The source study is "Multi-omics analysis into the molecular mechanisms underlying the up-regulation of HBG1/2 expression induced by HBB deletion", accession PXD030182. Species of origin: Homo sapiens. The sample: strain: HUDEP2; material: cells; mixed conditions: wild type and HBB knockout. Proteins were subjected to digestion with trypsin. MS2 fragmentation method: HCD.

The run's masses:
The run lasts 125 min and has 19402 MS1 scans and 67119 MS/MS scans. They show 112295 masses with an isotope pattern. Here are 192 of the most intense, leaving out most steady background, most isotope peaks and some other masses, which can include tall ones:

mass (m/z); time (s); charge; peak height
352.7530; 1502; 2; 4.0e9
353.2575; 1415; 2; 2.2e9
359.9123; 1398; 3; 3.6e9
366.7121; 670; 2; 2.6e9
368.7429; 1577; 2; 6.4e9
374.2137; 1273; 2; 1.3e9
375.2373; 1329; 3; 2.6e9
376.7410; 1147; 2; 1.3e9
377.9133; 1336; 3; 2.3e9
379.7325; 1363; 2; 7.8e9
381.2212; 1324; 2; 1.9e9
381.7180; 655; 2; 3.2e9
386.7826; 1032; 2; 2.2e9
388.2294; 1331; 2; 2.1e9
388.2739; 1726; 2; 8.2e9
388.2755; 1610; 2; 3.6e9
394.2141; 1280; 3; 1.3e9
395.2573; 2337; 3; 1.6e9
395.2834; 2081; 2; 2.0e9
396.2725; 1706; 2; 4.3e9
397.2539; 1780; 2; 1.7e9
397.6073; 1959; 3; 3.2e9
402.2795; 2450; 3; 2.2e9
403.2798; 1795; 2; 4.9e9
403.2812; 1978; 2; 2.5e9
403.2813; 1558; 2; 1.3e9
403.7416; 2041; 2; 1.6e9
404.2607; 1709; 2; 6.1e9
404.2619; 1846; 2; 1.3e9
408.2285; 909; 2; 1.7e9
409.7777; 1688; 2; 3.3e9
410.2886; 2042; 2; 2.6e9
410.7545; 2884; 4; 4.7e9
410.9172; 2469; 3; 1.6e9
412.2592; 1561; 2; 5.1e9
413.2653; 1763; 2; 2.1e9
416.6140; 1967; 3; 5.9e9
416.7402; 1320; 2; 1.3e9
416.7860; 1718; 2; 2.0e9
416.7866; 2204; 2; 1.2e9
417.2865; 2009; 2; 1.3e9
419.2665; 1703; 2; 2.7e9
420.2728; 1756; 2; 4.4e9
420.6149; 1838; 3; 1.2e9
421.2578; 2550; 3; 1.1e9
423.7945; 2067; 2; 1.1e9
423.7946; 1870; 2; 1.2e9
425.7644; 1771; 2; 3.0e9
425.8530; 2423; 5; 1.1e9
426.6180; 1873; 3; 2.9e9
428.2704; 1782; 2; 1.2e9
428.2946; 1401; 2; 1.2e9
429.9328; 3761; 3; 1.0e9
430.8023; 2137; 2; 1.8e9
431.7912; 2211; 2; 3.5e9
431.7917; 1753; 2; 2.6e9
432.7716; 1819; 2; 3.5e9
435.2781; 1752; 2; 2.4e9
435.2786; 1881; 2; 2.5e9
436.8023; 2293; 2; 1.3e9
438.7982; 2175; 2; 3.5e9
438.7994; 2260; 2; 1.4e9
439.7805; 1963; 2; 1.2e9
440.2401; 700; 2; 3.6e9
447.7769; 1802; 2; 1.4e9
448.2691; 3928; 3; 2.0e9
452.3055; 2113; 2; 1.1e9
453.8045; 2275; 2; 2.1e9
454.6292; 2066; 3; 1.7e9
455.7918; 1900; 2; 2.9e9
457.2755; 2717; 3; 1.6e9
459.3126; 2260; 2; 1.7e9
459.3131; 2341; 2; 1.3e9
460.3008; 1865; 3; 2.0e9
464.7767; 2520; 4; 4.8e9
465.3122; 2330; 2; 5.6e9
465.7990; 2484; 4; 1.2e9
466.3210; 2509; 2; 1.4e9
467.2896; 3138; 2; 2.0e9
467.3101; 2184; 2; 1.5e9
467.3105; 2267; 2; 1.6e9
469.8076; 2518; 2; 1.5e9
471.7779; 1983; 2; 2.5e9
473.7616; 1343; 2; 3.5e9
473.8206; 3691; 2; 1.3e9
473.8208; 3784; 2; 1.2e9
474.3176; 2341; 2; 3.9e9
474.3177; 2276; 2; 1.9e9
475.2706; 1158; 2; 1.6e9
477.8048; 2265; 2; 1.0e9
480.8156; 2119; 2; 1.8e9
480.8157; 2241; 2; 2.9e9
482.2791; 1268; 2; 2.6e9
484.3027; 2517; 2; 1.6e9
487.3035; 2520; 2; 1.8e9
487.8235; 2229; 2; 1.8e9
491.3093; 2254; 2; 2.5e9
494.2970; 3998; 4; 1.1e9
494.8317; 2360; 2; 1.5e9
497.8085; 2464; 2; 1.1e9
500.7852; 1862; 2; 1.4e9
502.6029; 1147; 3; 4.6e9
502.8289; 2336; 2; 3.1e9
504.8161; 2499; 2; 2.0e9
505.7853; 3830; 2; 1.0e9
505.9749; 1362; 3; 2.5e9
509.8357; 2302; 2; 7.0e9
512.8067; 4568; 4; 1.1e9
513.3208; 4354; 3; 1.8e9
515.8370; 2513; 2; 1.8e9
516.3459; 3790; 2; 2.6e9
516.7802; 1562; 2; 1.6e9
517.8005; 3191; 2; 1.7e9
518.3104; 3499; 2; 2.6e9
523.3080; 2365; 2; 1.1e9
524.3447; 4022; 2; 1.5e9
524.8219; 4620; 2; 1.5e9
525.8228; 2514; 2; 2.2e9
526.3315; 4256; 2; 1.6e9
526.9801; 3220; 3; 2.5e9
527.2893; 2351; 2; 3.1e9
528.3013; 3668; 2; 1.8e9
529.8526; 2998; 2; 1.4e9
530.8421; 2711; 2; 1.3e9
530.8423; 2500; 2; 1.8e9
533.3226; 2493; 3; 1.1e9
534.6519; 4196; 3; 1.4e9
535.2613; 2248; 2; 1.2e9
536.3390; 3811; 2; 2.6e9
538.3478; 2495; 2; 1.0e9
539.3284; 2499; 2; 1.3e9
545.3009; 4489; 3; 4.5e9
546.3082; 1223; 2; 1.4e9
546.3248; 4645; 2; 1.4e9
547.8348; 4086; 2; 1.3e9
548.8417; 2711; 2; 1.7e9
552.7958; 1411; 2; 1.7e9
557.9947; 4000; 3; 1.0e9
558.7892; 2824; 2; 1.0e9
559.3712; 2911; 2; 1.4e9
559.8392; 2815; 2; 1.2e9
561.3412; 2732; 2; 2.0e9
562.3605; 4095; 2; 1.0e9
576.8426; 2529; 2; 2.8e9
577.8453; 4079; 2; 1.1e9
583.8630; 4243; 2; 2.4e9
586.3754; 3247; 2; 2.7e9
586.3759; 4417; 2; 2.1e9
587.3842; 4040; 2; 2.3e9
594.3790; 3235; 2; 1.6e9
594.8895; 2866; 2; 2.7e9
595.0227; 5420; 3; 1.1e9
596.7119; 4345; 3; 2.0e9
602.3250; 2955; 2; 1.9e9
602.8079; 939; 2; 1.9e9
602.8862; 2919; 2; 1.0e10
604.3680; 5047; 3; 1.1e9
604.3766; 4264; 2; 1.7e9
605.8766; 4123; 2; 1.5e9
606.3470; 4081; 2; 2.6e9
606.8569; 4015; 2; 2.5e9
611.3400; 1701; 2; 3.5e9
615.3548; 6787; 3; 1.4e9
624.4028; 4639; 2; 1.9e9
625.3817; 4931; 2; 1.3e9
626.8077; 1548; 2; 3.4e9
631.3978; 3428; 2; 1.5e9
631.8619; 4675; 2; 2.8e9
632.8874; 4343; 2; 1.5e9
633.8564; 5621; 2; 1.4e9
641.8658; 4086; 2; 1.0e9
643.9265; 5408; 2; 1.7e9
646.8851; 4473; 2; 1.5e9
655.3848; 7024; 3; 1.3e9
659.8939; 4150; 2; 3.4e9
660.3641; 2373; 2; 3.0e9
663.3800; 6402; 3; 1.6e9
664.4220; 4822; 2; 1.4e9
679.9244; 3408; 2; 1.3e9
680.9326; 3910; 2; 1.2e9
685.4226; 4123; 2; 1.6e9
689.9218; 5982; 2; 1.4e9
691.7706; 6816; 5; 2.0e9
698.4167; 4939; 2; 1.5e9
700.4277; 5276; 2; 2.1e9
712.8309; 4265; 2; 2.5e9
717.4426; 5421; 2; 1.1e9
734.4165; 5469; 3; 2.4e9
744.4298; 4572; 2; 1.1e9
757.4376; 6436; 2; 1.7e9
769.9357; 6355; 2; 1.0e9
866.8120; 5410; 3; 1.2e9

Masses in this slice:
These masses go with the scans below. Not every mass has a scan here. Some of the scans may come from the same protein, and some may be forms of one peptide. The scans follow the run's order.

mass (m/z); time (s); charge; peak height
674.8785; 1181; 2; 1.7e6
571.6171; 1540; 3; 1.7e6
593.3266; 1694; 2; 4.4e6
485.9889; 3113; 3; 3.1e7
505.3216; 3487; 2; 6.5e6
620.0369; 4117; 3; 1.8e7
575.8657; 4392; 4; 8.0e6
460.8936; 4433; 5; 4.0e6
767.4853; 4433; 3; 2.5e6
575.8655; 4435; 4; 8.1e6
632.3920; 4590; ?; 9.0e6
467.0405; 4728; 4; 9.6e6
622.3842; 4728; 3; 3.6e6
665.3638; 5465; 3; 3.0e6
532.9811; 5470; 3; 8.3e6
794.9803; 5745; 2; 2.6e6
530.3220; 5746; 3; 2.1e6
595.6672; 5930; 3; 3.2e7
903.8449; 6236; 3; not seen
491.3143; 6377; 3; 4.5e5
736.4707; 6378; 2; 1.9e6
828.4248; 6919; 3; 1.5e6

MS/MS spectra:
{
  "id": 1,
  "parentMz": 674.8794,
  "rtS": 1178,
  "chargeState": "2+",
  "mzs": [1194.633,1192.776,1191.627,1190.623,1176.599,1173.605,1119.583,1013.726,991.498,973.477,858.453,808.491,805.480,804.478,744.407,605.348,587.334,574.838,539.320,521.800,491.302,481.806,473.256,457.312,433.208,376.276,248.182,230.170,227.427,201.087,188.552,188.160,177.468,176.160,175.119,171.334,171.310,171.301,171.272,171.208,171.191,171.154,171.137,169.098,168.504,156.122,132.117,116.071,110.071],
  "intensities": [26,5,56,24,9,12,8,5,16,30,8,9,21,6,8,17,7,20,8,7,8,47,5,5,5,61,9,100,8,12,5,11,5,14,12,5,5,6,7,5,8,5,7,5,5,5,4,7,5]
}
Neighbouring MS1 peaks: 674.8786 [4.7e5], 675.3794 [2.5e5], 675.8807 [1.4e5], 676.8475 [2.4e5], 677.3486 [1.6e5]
Potential peptides: no confident match

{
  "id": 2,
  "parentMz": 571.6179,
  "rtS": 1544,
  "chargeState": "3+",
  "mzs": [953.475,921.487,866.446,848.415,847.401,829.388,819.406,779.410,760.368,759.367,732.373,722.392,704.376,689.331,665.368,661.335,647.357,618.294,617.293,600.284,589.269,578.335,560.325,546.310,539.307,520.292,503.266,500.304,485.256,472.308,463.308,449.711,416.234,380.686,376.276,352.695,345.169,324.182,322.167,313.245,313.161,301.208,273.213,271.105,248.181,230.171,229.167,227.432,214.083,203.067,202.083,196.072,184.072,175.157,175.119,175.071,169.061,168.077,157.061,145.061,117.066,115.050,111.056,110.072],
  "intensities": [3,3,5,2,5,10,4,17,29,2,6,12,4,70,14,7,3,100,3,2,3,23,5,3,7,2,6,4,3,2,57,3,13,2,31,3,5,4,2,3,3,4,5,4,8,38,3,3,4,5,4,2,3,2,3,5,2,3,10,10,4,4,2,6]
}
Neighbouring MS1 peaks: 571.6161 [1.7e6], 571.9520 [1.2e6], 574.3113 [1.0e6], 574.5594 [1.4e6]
Potential peptides: {"[TMT6plex]-ADSDAASSGGSDSK[TMT6plex]": "confident, 99%"}
From: Mediator of RNA polymerase II transcription subunit 26 (MED26, O95402)
Marked peaks: 618.294 [b4], 689.331 [b5], 463.308 [y2], 230.171 [cleaved tag], 376.276 [y1], 760.368 [b6], 578.335 [y3], 779.410 [y6], 665.368 [y4], 416.234 [b2], 722.392 [y5], 157.061 [int SS-H2O], 829.388 [b7-H2O], 145.061 [int SG], 661.335 [a5], 732.373 [a6], 503.266 [b3], 866.446 [y7], 847.401 [b7], 203.067 [int DS], 560.325 [y3-H2O], 273.213 [a1], 175.071 [int SS], 324.182 [y4-H2O++], 117.066 [int SG-CO], 301.208 [b1], 115.050 [int GG], 202.083 [int SGG], 704.376 [y5-H2O], 819.406 [a7], 485.256 [b3-H2O], 184.072 [int SGG-H2O], 647.357 [y4-H2O], 352.695 [y5-H2O++], 953.475 [y8], 600.284 [b4-H2O]

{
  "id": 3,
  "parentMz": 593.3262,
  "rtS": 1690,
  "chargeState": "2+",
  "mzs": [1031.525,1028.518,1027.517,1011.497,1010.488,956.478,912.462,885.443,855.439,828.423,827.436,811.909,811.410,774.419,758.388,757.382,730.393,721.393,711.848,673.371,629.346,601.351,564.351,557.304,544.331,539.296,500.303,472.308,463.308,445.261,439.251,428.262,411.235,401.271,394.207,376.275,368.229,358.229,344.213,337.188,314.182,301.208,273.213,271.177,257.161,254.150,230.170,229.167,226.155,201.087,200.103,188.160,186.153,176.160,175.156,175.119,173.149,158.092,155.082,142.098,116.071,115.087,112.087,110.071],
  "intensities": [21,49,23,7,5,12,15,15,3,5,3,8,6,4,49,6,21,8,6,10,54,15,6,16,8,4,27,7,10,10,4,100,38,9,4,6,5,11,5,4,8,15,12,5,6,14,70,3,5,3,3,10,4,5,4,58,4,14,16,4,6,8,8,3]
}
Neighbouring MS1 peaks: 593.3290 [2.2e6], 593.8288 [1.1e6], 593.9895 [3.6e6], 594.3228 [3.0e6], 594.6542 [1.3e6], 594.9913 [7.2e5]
Potential peptides: {"[TMT6plex]-AGAAEEPGVR": "confident, 99%"}
From: Phospholipid transfer protein C2CD2L (C2CD2L, O14523)
Marked peaks: 428.262 [y4], 230.170 [cleaved tag], 175.119 [y1], 629.346 [b5], 758.388 [b6], 411.235 [y4-NH3], 500.303 [b4], 730.393 [a6], 557.304 [y5], 155.082 [int PG], 912.462 [b8], 885.443 [y9], 301.208 [b1], 601.351 [a5], 158.092 [y1-NH3], 254.150 [int PGV], 273.213 [a1], 358.229 [b2], 401.271 [a3], 112.087 [immonium R-NH3], 314.182 [y3-NH3], 472.308 [a4], 757.382 [y7], 257.161 [y2-NH3], 828.423 [y8], 539.296 [y5-H2O], 855.439 [b7], 201.087 [int AE], 200.103 [int GAA]
Another precursor seems to contribute: [TMT6plex]-NTVETEREESK[TMT6plex] (3+, m/z 593.99): 376.275 [y1], 445.261 [b2], 463.308 [y2], 544.331 [b3], 673.371 [b4], 721.393 [y4], 774.419 [b5]

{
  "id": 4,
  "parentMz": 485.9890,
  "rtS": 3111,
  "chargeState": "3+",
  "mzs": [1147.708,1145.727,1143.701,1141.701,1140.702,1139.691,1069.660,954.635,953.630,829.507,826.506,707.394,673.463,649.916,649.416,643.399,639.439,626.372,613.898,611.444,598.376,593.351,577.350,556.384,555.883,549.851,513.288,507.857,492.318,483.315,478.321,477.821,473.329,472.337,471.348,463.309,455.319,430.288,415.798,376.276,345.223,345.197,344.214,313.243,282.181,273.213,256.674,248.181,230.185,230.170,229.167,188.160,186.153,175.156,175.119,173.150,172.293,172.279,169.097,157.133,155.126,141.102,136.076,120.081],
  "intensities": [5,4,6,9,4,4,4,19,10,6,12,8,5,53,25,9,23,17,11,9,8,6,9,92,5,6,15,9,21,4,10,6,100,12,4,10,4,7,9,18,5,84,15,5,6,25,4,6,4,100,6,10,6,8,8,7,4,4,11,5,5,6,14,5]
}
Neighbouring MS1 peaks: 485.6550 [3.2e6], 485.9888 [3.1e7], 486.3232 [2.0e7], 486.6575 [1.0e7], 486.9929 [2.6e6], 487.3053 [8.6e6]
Potential peptides: {"[TMT6plex]-DPALK[TMT6plex]PK[TMT6plex]": "confident, 99%"}
From: RNA demethylase ALKBH5 (ALKBH5, Q6P6C2)
Marked peaks: 473.329 [y2], 230.170 [cleaved tag], 556.384 [y6++], 345.197 [b1], 639.439 [int PALK[TMT6plex]], 492.318 [b5++], 376.276 [y1], 626.372 [b4], 513.288 [b3], 472.337 [y4++], 169.097 [int PA], 415.798 [y3++], 507.857 [y5++], 598.376 [a4], 141.102 [int PA-CO], 282.181 [int PAL], 455.319 [y2-H2O], 483.315 [b5-H2O++], 471.348 [int LK[TMT6plex]]

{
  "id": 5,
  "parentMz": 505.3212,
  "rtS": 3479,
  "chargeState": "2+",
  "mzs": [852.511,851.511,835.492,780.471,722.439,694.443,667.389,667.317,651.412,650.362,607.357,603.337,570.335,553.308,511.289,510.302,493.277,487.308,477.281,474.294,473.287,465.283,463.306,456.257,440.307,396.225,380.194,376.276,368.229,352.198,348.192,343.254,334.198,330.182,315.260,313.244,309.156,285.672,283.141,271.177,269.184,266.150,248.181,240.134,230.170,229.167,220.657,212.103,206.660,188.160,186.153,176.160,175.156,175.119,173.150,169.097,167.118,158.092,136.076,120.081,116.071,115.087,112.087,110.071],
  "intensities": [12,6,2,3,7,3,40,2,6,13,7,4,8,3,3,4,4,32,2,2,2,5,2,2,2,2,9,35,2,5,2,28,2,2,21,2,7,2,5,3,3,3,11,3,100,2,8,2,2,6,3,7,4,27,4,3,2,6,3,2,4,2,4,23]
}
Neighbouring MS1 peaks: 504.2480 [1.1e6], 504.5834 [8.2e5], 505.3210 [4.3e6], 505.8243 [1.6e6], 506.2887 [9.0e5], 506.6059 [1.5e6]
Potential peptides: {"[TMT6plex]-LPPNALR": "confident, 99%"}
From: Enoyl-CoA delta isomerase 2 (ECI2, O75521)
Marked peaks: 230.170 [cleaved tag], 667.389 [y6], 343.254 [b1], 175.119 [y1], 315.260 [a1], 650.362 [y6-NH3], 380.194 [int PPNA], 570.335 [y5], 309.156 [int PPN], 722.439 [b5], 158.092 [y1-NH3], 283.141 [int PNA], 112.087 [immonium R-NH3], 493.277 [int PPNAL], 694.443 [a5], 553.308 [y5-NH3], 271.177 [y2-NH3], 440.307 [b2], 396.225 [int PNAL], 473.287 [y4], 334.198 [y6++], 456.257 [y4-NH3], 285.672 [y5++]

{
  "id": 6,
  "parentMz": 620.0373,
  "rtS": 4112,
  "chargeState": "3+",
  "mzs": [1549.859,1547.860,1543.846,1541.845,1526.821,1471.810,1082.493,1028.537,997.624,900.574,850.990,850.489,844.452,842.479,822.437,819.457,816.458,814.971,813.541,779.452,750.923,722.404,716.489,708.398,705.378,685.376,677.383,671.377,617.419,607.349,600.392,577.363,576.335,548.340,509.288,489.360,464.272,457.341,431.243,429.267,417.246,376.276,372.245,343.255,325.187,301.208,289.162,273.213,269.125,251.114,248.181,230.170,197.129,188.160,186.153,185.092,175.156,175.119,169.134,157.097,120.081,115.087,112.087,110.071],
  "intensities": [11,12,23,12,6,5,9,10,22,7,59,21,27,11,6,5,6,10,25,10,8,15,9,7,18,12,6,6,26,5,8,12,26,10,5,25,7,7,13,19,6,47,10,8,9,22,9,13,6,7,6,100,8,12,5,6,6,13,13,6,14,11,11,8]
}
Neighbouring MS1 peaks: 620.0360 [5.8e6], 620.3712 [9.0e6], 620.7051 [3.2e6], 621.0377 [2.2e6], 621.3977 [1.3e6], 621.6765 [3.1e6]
Potential peptides: {"[TMT6plex]-AAGFERPSPVQLK[TMT6plex]": "confident, 99%"}
From: Probable ATP-dependent RNA helicase DDX20 (DDX20, Q9UHI6)
Marked peaks: 230.170 [cleaved tag], 376.276 [y1], 844.452 [b6-NH3], 617.419 [y3], 576.335 [b4], 489.360 [y2], 813.541 [y5], 997.624 [y7], 301.208 [b1], 429.267 [b3], 705.378 [b5], 120.081 [immonium F], 431.243 [b6++], 273.213 [a1], 169.134 [int PV-CO], 577.363 [y8++], 685.376 [b11++], 112.087 [immonium R-NH3], 1028.537 [b8-NH3], 372.245 [b2], 779.452 [y12++], 548.340 [a4], 325.187 [int PVQ], 716.489 [y4], 600.392 [y3-NH3], 197.129 [int PV], 900.574 [y6], 157.097 [int PS-CO], 677.383 [a5], 185.092 [int PS]

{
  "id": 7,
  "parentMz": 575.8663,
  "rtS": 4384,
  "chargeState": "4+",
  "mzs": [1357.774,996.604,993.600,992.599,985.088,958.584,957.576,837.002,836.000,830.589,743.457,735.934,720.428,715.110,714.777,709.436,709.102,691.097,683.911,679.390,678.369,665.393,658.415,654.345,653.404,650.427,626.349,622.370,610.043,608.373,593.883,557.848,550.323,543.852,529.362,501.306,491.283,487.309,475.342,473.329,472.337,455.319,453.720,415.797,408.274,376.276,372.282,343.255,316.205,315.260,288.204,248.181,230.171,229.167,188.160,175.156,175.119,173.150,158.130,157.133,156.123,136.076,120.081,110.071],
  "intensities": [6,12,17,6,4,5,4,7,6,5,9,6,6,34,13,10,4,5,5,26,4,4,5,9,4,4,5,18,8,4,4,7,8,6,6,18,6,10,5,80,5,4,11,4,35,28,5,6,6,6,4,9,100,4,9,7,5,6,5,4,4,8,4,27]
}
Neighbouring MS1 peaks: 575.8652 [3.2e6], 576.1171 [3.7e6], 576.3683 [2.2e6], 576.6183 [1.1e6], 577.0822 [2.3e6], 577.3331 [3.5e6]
Potential peptides: {"[TMT6plex]-LK[TMT6plex]N[Deamidated]GELENIK[TMT6plex]PK[TMT6plex]": "confident, 99%"}
From: Platelet-activating factor acetylhydrolase IB subunit alpha2 (PAFAH1B2, P68402)
Marked peaks: 230.171 [cleaved tag], 473.329 [y2], 408.274 [b3++], 376.276 [y1], 679.390 [b8++], 501.306 [b5++], 622.370 [b7++], 743.457 [y9++], 610.043 [b10+++], 557.848 [b6++], 529.362 [y5++], 735.934 [b9++], 343.255 [b1], 315.260 [a1], 1357.774 [b8], 830.589 [y3], 472.337 [y4++], 593.883 [y6++], 650.427 [y7++], 455.319 [y2-H2O], 653.404 [y11+++], 415.797 [y3++]

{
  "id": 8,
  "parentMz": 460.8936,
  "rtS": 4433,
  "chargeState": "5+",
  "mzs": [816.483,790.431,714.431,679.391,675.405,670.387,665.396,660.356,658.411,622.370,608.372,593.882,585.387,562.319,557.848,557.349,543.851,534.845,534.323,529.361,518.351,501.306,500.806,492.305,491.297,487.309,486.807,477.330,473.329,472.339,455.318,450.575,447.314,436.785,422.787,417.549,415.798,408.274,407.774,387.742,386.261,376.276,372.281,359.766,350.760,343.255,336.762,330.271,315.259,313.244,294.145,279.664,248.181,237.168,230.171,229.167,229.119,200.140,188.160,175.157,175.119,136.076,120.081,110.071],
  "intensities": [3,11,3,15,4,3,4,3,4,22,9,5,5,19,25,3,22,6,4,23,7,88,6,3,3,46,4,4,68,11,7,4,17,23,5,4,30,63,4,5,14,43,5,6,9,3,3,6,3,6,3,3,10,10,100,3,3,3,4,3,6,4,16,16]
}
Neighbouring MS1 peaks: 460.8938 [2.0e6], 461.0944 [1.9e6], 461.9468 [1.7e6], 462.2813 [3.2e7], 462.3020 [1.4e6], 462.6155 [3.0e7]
Same neutral mass as scan 7, at another charge. Shared peaks include scan 7's b7++, b8++, y1, y2, y3++, y4++, y5++ and y6++.
Potential peptides: {"[TMT6plex]-LK[TMT6plex]N[Deamidated]GELENIK[TMT6plex]PK[TMT6plex]": "confident, 99%"}
From: Platelet-activating factor acetylhydrolase IB subunit alpha2 (PAFAH1B2, P68402)
Marked peaks: 230.171 [cleaved tag], 501.306 [b5++], 473.329 [y2], 408.274 [b3++], 376.276 [y1], 415.798 [y3++], 557.848 [b6++], 436.785 [b4++], 529.361 [y5++], 622.370 [b7++], 679.391 [b8++], 472.339 [y4++], 237.168 [y2++], 350.760 [b2++], 455.318 [y2-H2O], 593.882 [y6++], 670.387 [b8-H2O++], 714.431 [int ENIK[TMT6plex]], 315.259 [a1], 492.305 [b5-H2O++], 343.255 [b1]

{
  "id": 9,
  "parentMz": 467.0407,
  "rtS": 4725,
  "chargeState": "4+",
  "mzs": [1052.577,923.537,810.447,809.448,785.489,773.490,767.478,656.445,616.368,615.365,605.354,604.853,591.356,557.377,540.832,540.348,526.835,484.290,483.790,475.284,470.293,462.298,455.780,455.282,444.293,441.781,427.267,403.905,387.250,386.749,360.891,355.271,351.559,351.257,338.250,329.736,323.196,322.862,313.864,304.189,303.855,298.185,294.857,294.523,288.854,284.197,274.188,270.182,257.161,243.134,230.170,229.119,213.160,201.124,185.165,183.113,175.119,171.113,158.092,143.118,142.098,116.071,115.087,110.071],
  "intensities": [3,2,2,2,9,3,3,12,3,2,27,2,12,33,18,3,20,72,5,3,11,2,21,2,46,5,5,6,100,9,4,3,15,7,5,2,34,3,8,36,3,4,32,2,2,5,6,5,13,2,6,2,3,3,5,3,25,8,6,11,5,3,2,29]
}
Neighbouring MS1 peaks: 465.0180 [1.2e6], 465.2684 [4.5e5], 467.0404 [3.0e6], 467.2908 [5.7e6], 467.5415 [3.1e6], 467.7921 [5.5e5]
Potential peptides: {"[TMT6plex]-AK[TMT6plex]DHGLEVLGLVR": "confident, 99%"}
From: U8 snoRNA-decapping enzyme (NUDT16, Q96DE0)
Marked peaks: 387.250 [b3++], 484.290 [b5++], 444.293 [y4], 304.189 [b4+++], 323.196 [b5+++], 557.377 [y5], 110.071 [immonium H], 605.354 [b7++], 175.119 [y1], 455.780 [b4++], 540.832 [b6++], 257.161 [y2-NH3], 656.445 [y6], 143.118 [int GL-CO], 785.489 [y7], 171.113 [int GL], 403.905 [b7+++], 158.092 [y1-NH3], 230.170 [cleaved tag], 274.188 [y2], 185.165 [int VL-CO], 284.197 [int LGL], 270.182 [int VLG], 427.267 [y4-NH3], 360.891 [b6+++], 201.124 [int EV-CO], 540.348 [y5-NH3], 475.284 [b5-H2O++], 213.160 [int VL], 773.490 [b3], 767.478 [y7-H2O], 329.736 [b2++], 243.134 [int LE], 229.119 [int EV]

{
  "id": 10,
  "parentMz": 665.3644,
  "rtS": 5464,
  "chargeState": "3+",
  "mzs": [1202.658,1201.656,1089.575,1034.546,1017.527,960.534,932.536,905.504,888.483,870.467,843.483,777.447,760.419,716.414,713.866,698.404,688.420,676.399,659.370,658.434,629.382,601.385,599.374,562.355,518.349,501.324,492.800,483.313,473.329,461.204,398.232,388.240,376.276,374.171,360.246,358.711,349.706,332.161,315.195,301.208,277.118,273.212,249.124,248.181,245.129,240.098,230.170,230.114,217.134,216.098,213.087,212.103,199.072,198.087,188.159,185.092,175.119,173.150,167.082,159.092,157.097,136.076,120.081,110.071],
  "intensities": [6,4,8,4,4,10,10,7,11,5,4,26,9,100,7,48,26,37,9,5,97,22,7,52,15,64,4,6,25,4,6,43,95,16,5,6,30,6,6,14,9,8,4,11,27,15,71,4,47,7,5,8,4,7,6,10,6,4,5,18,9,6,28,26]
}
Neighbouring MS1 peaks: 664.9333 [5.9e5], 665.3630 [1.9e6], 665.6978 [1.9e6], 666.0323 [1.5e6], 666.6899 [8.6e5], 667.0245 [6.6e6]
Potential peptides: {"[TMT6plex]-ASLQSPFEQTNWK[TMT6plex]": "confident, 99%"}
From: Mediator of RNA polymerase II transcription subunit 26 (MED26, O95402)
Marked peaks: 716.414 [b5], 629.382 [b4], 376.276 [y1], 230.170 [cleaved tag], 501.324 [b3], 562.355 [y2], 698.404 [b5-H2O], 217.134 [int PF-CO], 388.240 [b2], 676.399 [y3], 120.081 [immonium F], 245.129 [int PF], 777.447 [y4], 688.420 [a5], 473.329 [a3], 601.385 [a4], 159.092 [immonium W], 374.171 [int PFE], 301.208 [b1], 888.483 [y5-NH3], 960.534 [b7], 185.092 [int SP], 932.536 [a7], 760.419 [y4-NH3], 157.097 [int SP-CO], 277.118 [int FE], 273.212 [a1], 212.103 [int QT-H2O], 1089.575 [b8], 198.087 [int QS-H2O], 905.504 [y5], 216.098 [int QS], 483.313 [b3-H2O], 332.161 [int SPF], 360.246 [a2], 167.082 [int SP-H2O], 249.124 [int FE-CO], 1034.546 [y6], 461.204 [int SPFE], 230.114 [int QT], 1017.527 [y6-NH3]

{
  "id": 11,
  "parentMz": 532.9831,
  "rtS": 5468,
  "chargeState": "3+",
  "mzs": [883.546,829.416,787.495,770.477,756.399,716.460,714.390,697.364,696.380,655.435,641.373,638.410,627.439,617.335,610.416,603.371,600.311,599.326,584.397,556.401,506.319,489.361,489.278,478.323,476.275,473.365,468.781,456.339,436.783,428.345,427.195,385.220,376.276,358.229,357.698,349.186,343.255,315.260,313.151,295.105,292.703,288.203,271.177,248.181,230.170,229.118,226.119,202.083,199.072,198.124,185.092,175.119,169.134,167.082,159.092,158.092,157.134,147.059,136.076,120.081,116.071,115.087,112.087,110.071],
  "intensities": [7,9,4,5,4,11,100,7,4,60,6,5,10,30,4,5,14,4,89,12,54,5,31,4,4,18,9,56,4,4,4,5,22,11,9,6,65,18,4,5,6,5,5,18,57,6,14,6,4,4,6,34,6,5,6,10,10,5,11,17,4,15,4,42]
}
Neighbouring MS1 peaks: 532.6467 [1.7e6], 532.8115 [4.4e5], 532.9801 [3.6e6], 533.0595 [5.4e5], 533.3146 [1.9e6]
Potential peptides: {"[TMT6plex]-LLQAIDPQSNIR": "confident, 99%"}
From: Mediator of RNA polymerase II transcription subunit 26 (MED26, O95402)
Marked peaks: 714.390 [y6], 584.397 [b3], 343.255 [b1], 655.435 [b4], 230.170 [cleaved tag], 456.339 [b2], 175.119 [y1], 489.278 [y4], 617.335 [y5], 315.260 [a1], 600.311 [y5-NH3], 226.119 [int PQ], 556.401 [a3], 627.439 [a4], 158.092 [y1-NH3], 829.416 [y7], 357.698 [y6++], 883.546 [b6], 697.364 [y6-NH3], 229.118 [int ID], 349.186 [y6-NH3++], 202.083 [int SN], 288.203 [y2], 271.177 [y2-NH3], 638.410 [b4-NH3], 385.220 [y3-NH3], 313.151 [int PQS], 428.345 [a2], 198.124 [int PQ-CO], 696.380 [y6-H2O], 112.087 [immonium R-NH3], 427.195 [int PQSN], 599.326 [y5-H2O]

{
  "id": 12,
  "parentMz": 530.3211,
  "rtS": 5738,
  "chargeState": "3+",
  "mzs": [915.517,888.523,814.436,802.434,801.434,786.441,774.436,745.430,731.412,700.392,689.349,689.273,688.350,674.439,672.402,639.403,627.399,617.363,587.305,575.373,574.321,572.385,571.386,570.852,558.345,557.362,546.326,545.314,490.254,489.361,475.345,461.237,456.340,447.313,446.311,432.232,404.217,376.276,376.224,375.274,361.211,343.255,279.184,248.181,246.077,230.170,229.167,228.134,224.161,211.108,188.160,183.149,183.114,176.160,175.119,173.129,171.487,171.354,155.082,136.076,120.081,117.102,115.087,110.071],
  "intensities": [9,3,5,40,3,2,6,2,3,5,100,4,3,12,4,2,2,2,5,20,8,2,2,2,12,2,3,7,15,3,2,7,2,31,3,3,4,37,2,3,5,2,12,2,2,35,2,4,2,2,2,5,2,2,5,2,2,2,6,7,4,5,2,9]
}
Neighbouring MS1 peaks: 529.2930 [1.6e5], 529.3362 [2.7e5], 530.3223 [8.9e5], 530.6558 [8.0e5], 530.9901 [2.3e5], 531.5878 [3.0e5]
Potential peptides: {"[+229.1629]-C[+71.0371]GLDLIVQAK[+229.1629]": "probable, 90%"}
From: Probable ATP-dependent RNA helicase DDX20 (DDX20, Q9UHI6)
Marked peaks: 689.349 [b4], 802.434 [b5], 376.276 [y1], 230.170 [cleaved tag], 447.313 [y2], 575.373 [y3], 674.439 [y4], 558.345 [y3-NH3], 915.517 [b6], 574.321 [b3], 461.237 [b2], 774.436 [a5], 404.217 [b1], 228.134 [int VQ], 546.326 [a3], 376.224 [a1], 224.161 [y2++], 557.362 [y3-H2O]

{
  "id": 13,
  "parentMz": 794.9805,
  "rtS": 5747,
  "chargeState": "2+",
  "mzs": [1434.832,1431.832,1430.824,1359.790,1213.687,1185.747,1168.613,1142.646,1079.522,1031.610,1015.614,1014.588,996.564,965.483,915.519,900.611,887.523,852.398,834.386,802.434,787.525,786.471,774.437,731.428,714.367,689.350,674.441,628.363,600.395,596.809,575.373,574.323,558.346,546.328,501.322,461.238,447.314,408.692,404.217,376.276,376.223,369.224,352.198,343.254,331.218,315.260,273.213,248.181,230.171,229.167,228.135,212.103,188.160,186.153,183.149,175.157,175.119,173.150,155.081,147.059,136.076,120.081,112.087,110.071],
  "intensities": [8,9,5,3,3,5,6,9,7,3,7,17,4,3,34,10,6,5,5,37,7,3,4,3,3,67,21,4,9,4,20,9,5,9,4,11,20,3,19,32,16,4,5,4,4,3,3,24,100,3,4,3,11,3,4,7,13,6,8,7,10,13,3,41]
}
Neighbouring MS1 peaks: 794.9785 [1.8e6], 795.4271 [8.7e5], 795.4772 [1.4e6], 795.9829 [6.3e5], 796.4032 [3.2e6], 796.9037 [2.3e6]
Same neutral mass as scan 12, at another charge and at about the same time. Recurring here: scan 12's b3, b4, b5, b6, y1, y2, y3 and y4.
Potential peptides: {"[+229.1629]-C[+71.0371]GLDLIVQAK[+229.1629]": "probable, 90%"}
From: Probable ATP-dependent RNA helicase DDX20 (DDX20, Q9UHI6)
Marked peaks: 230.171 [cleaved tag], 689.350 [b4], 802.434 [b5], 915.519 [b6], 376.276 [y1], 674.441 [y4], 447.314 [y2], 575.373 [y3], 404.217 [b1], 1014.588 [b7], 376.223 [a1], 461.238 [b2], 900.611 [y6], 1142.646 [b8], 574.323 [b3], 546.328 [a3], 787.525 [y5], 887.523 [a6], 558.346 [y3-NH3], 1185.747 [y9], 774.437 [a5], 228.135 [int VQ], 1213.687 [b9], 786.471 [parent-NH3++]

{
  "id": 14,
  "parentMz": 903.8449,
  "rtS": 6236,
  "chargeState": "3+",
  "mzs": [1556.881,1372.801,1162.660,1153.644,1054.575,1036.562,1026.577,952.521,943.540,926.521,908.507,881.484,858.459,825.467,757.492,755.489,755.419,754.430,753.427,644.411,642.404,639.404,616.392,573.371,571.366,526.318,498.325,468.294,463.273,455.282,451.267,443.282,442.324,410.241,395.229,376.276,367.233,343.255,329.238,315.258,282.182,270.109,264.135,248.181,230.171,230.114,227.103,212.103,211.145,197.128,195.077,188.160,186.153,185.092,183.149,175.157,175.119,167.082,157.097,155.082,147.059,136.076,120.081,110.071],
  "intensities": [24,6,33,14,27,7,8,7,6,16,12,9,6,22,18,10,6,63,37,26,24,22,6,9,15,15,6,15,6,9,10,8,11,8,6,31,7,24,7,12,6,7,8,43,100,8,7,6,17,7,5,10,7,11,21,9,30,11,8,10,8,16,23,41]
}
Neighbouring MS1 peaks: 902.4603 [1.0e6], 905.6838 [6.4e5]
Potential peptides: {"[TMT6plex]-PQALDATQVPSPLPLAQPSTPPVR": "confident, 99%"}
From: Mediator of RNA polymerase II transcription subunit 26 (MED26, O95402)
Marked peaks: 230.171 [cleaved tag], 754.430 [b5], 753.427 [y7], 1162.660 [y11], 175.119 [y1], 1054.575 [b8], 1556.881 [y15], 825.467 [b6], 639.404 [b4], 926.521 [b7], 468.294 [y4], 526.318 [b3], 1153.644 [b9], 908.507 [b7-H2O], 451.267 [y4-NH3], 881.484 [y8], 455.282 [b2], 410.241 [int PLAQ], 1026.577 [a8], 952.521 [y9], 1036.562 [b8-H2O], 498.325 [a3], 395.229 [int PSPL], 282.182 [int PLA], 1372.801 [y13]

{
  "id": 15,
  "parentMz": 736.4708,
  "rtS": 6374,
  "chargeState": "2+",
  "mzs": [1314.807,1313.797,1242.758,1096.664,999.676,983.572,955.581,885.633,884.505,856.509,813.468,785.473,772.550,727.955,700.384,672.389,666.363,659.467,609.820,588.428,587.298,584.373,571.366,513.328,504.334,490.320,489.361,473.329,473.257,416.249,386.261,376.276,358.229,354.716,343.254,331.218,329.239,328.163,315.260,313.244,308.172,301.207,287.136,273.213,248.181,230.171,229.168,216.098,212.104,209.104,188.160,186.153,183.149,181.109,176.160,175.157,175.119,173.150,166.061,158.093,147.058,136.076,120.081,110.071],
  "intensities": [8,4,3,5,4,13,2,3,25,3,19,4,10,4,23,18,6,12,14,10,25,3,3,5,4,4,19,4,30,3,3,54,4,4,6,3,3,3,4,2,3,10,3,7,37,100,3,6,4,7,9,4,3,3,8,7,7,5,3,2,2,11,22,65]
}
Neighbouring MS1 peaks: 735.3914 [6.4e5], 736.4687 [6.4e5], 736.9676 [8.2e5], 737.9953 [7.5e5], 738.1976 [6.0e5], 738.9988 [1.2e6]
Potential peptides: {"[TMT6plex]-AGDNILAVLK[TMT6plex]": "confident, 99%"}
From: Endoplasmic reticulum metallopeptidase 1 (ERMP1, Q7Z2K6)
Marked peaks: 230.171 [cleaved tag], 376.276 [y1], 473.257 [b3], 884.505 [b7], 587.298 [b4], 700.384 [b5], 813.468 [b6], 489.361 [y2], 672.389 [a5], 983.572 [b8], 659.467 [y4], 772.550 [y5], 588.428 [y3], 301.207 [b1], 273.213 [a1], 1096.664 [b9], 999.676 [y7], 727.955 [parent-NH3++], 785.473 [a6], 358.229 [b2], 856.509 [a7], 885.633 [y6], 955.581 [a8]

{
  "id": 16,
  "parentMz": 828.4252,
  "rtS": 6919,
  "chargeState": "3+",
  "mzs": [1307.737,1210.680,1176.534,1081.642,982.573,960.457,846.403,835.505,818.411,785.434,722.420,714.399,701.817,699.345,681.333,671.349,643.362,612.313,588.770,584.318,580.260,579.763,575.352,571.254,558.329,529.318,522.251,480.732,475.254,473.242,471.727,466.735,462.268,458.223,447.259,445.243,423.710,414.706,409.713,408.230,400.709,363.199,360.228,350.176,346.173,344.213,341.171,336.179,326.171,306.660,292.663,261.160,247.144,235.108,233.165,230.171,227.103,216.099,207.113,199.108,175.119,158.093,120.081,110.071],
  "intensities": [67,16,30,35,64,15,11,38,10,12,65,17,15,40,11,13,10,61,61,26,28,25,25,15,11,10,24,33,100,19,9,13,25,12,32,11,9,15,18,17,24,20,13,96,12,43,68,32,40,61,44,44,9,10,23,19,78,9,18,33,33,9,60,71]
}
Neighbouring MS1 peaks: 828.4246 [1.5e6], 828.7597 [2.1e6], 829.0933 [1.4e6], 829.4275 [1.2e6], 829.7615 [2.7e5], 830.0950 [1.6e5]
Potential peptides: {"[TMT6plex]-NMHSFNTDPEVFIFLVSTR": "confident, 99%"}
From: Lymphoid-specific helicase (HELLS, Q9NRZ9)
Marked peaks: 475.254 [b2], 350.176 [b4++], 227.103 [int PE], 110.071 [immonium H], 341.171 [b4-H2O++], 1307.737 [y11], 722.420 [y6], 982.573 [y8], 588.770 [b8++], 306.660 [b3++], 612.313 [b3], 120.081 [immonium F], 261.160 [int FI], 344.213 [b1], 326.171 [int PEV], 699.345 [b4], 835.505 [y7], 1081.642 [y9], 175.119 [y1], 480.732 [b6++], 199.108 [int PE-CO], 447.259 [a2], 1176.534 [b8], 580.260 [b8-NH3++], 584.318 [a3], 462.268 [y4], 579.763 [b8-H2O++], 575.352 [y5], 522.251 [b7-H2O++], 233.165 [int FI-CO], 363.199 [y3], 230.171 [cleaved tag], 473.242 [int PEVF], 207.113 [int SF-CO], 408.230 [int FIF], 1210.680 [y10], 960.457 [b6], 701.817 [b10++], 414.706 [b5-H2O++], 671.349 [a4], 360.228 [int VFI], 346.173 [y3-NH3], 458.223 [b2-NH3], 681.333 [b4-H2O], 558.329 [y5-NH3], 445.243 [y4-NH3], 235.108 [int SF], 471.727 [b6-H2O++], 216.099 [int NT], 158.093 [y1-NH3], 423.710 [b5++], 247.144 [int VF]

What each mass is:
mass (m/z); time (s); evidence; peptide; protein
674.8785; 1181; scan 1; unknown; -
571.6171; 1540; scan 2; [TMT6plex]-ADSDAASSGGSDSK[TMT6plex]; MED26
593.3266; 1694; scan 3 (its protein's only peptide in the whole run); [TMT6plex]-AGAAEEPGVR; C2CD2L (rests on one peptide)
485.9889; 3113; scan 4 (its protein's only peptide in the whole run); [TMT6plex]-DPALK[TMT6plex]PK[TMT6plex]; ALKBH5 (rests on one peptide)
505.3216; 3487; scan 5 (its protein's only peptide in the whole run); [TMT6plex]-LPPNALR; ECI2 (rests on one peptide)
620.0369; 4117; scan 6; [TMT6plex]-AAGFERPSPVQLK[TMT6plex]; DDX20
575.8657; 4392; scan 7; [TMT6plex]-LK[TMT6plex]N[Deamidated]GELENIK[TMT6plex]PK[TMT6plex]; PAFAH1B2
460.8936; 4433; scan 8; [TMT6plex]-LK[TMT6plex]N[Deamidated]GELENIK[TMT6plex]PK[TMT6plex]; PAFAH1B2
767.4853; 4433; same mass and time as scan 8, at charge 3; [TMT6plex]-LK[TMT6plex]N[Deamidated]GELENIK[TMT6plex]PK[TMT6plex]; PAFAH1B2
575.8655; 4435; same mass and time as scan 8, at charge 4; [TMT6plex]-LK[TMT6plex]N[Deamidated]GELENIK[TMT6plex]PK[TMT6plex]; PAFAH1B2
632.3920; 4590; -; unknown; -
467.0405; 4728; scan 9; [TMT6plex]-AK[TMT6plex]DHGLEVLGLVR; NUDT16
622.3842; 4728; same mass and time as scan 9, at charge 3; [TMT6plex]-AK[TMT6plex]DHGLEVLGLVR; NUDT16
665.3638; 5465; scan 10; [TMT6plex]-ASLQSPFEQTNWK[TMT6plex]; MED26
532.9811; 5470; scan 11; [TMT6plex]-LLQAIDPQSNIR; MED26
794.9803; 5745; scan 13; [+229.1629]-C[+71.0371]GLDLIVQAK[+229.1629]; DDX20
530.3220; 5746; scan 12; [+229.1629]-C[+71.0371]GLDLIVQAK[+229.1629]; DDX20
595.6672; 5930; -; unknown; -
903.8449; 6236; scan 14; [TMT6plex]-PQALDATQVPSPLPLAQPSTPPVR; MED26
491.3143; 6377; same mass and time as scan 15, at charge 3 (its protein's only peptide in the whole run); [TMT6plex]-AGDNILAVLK[TMT6plex]; ERMP1 (rests on one peptide)
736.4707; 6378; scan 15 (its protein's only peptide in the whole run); [TMT6plex]-AGDNILAVLK[TMT6plex]; ERMP1 (rests on one peptide)
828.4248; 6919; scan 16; [TMT6plex]-NMHSFNTDPEVFIFLVSTR; HELLS

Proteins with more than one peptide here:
- Scans 2, 10, 11 and 14: 4 peptides of Mediator of RNA polymerase II transcription subunit 26 (MED26, O95402). These scans cover residues 15-26, 304-327, 379-392 and 466-478 of its 600 residues.
- Scans 6, 12 and 13: 2 peptides of Probable ATP-dependent RNA helicase DDX20 (DDX20, Q9UHI6). These scans cover residues 79-91 and 98-107 of its 824 residues.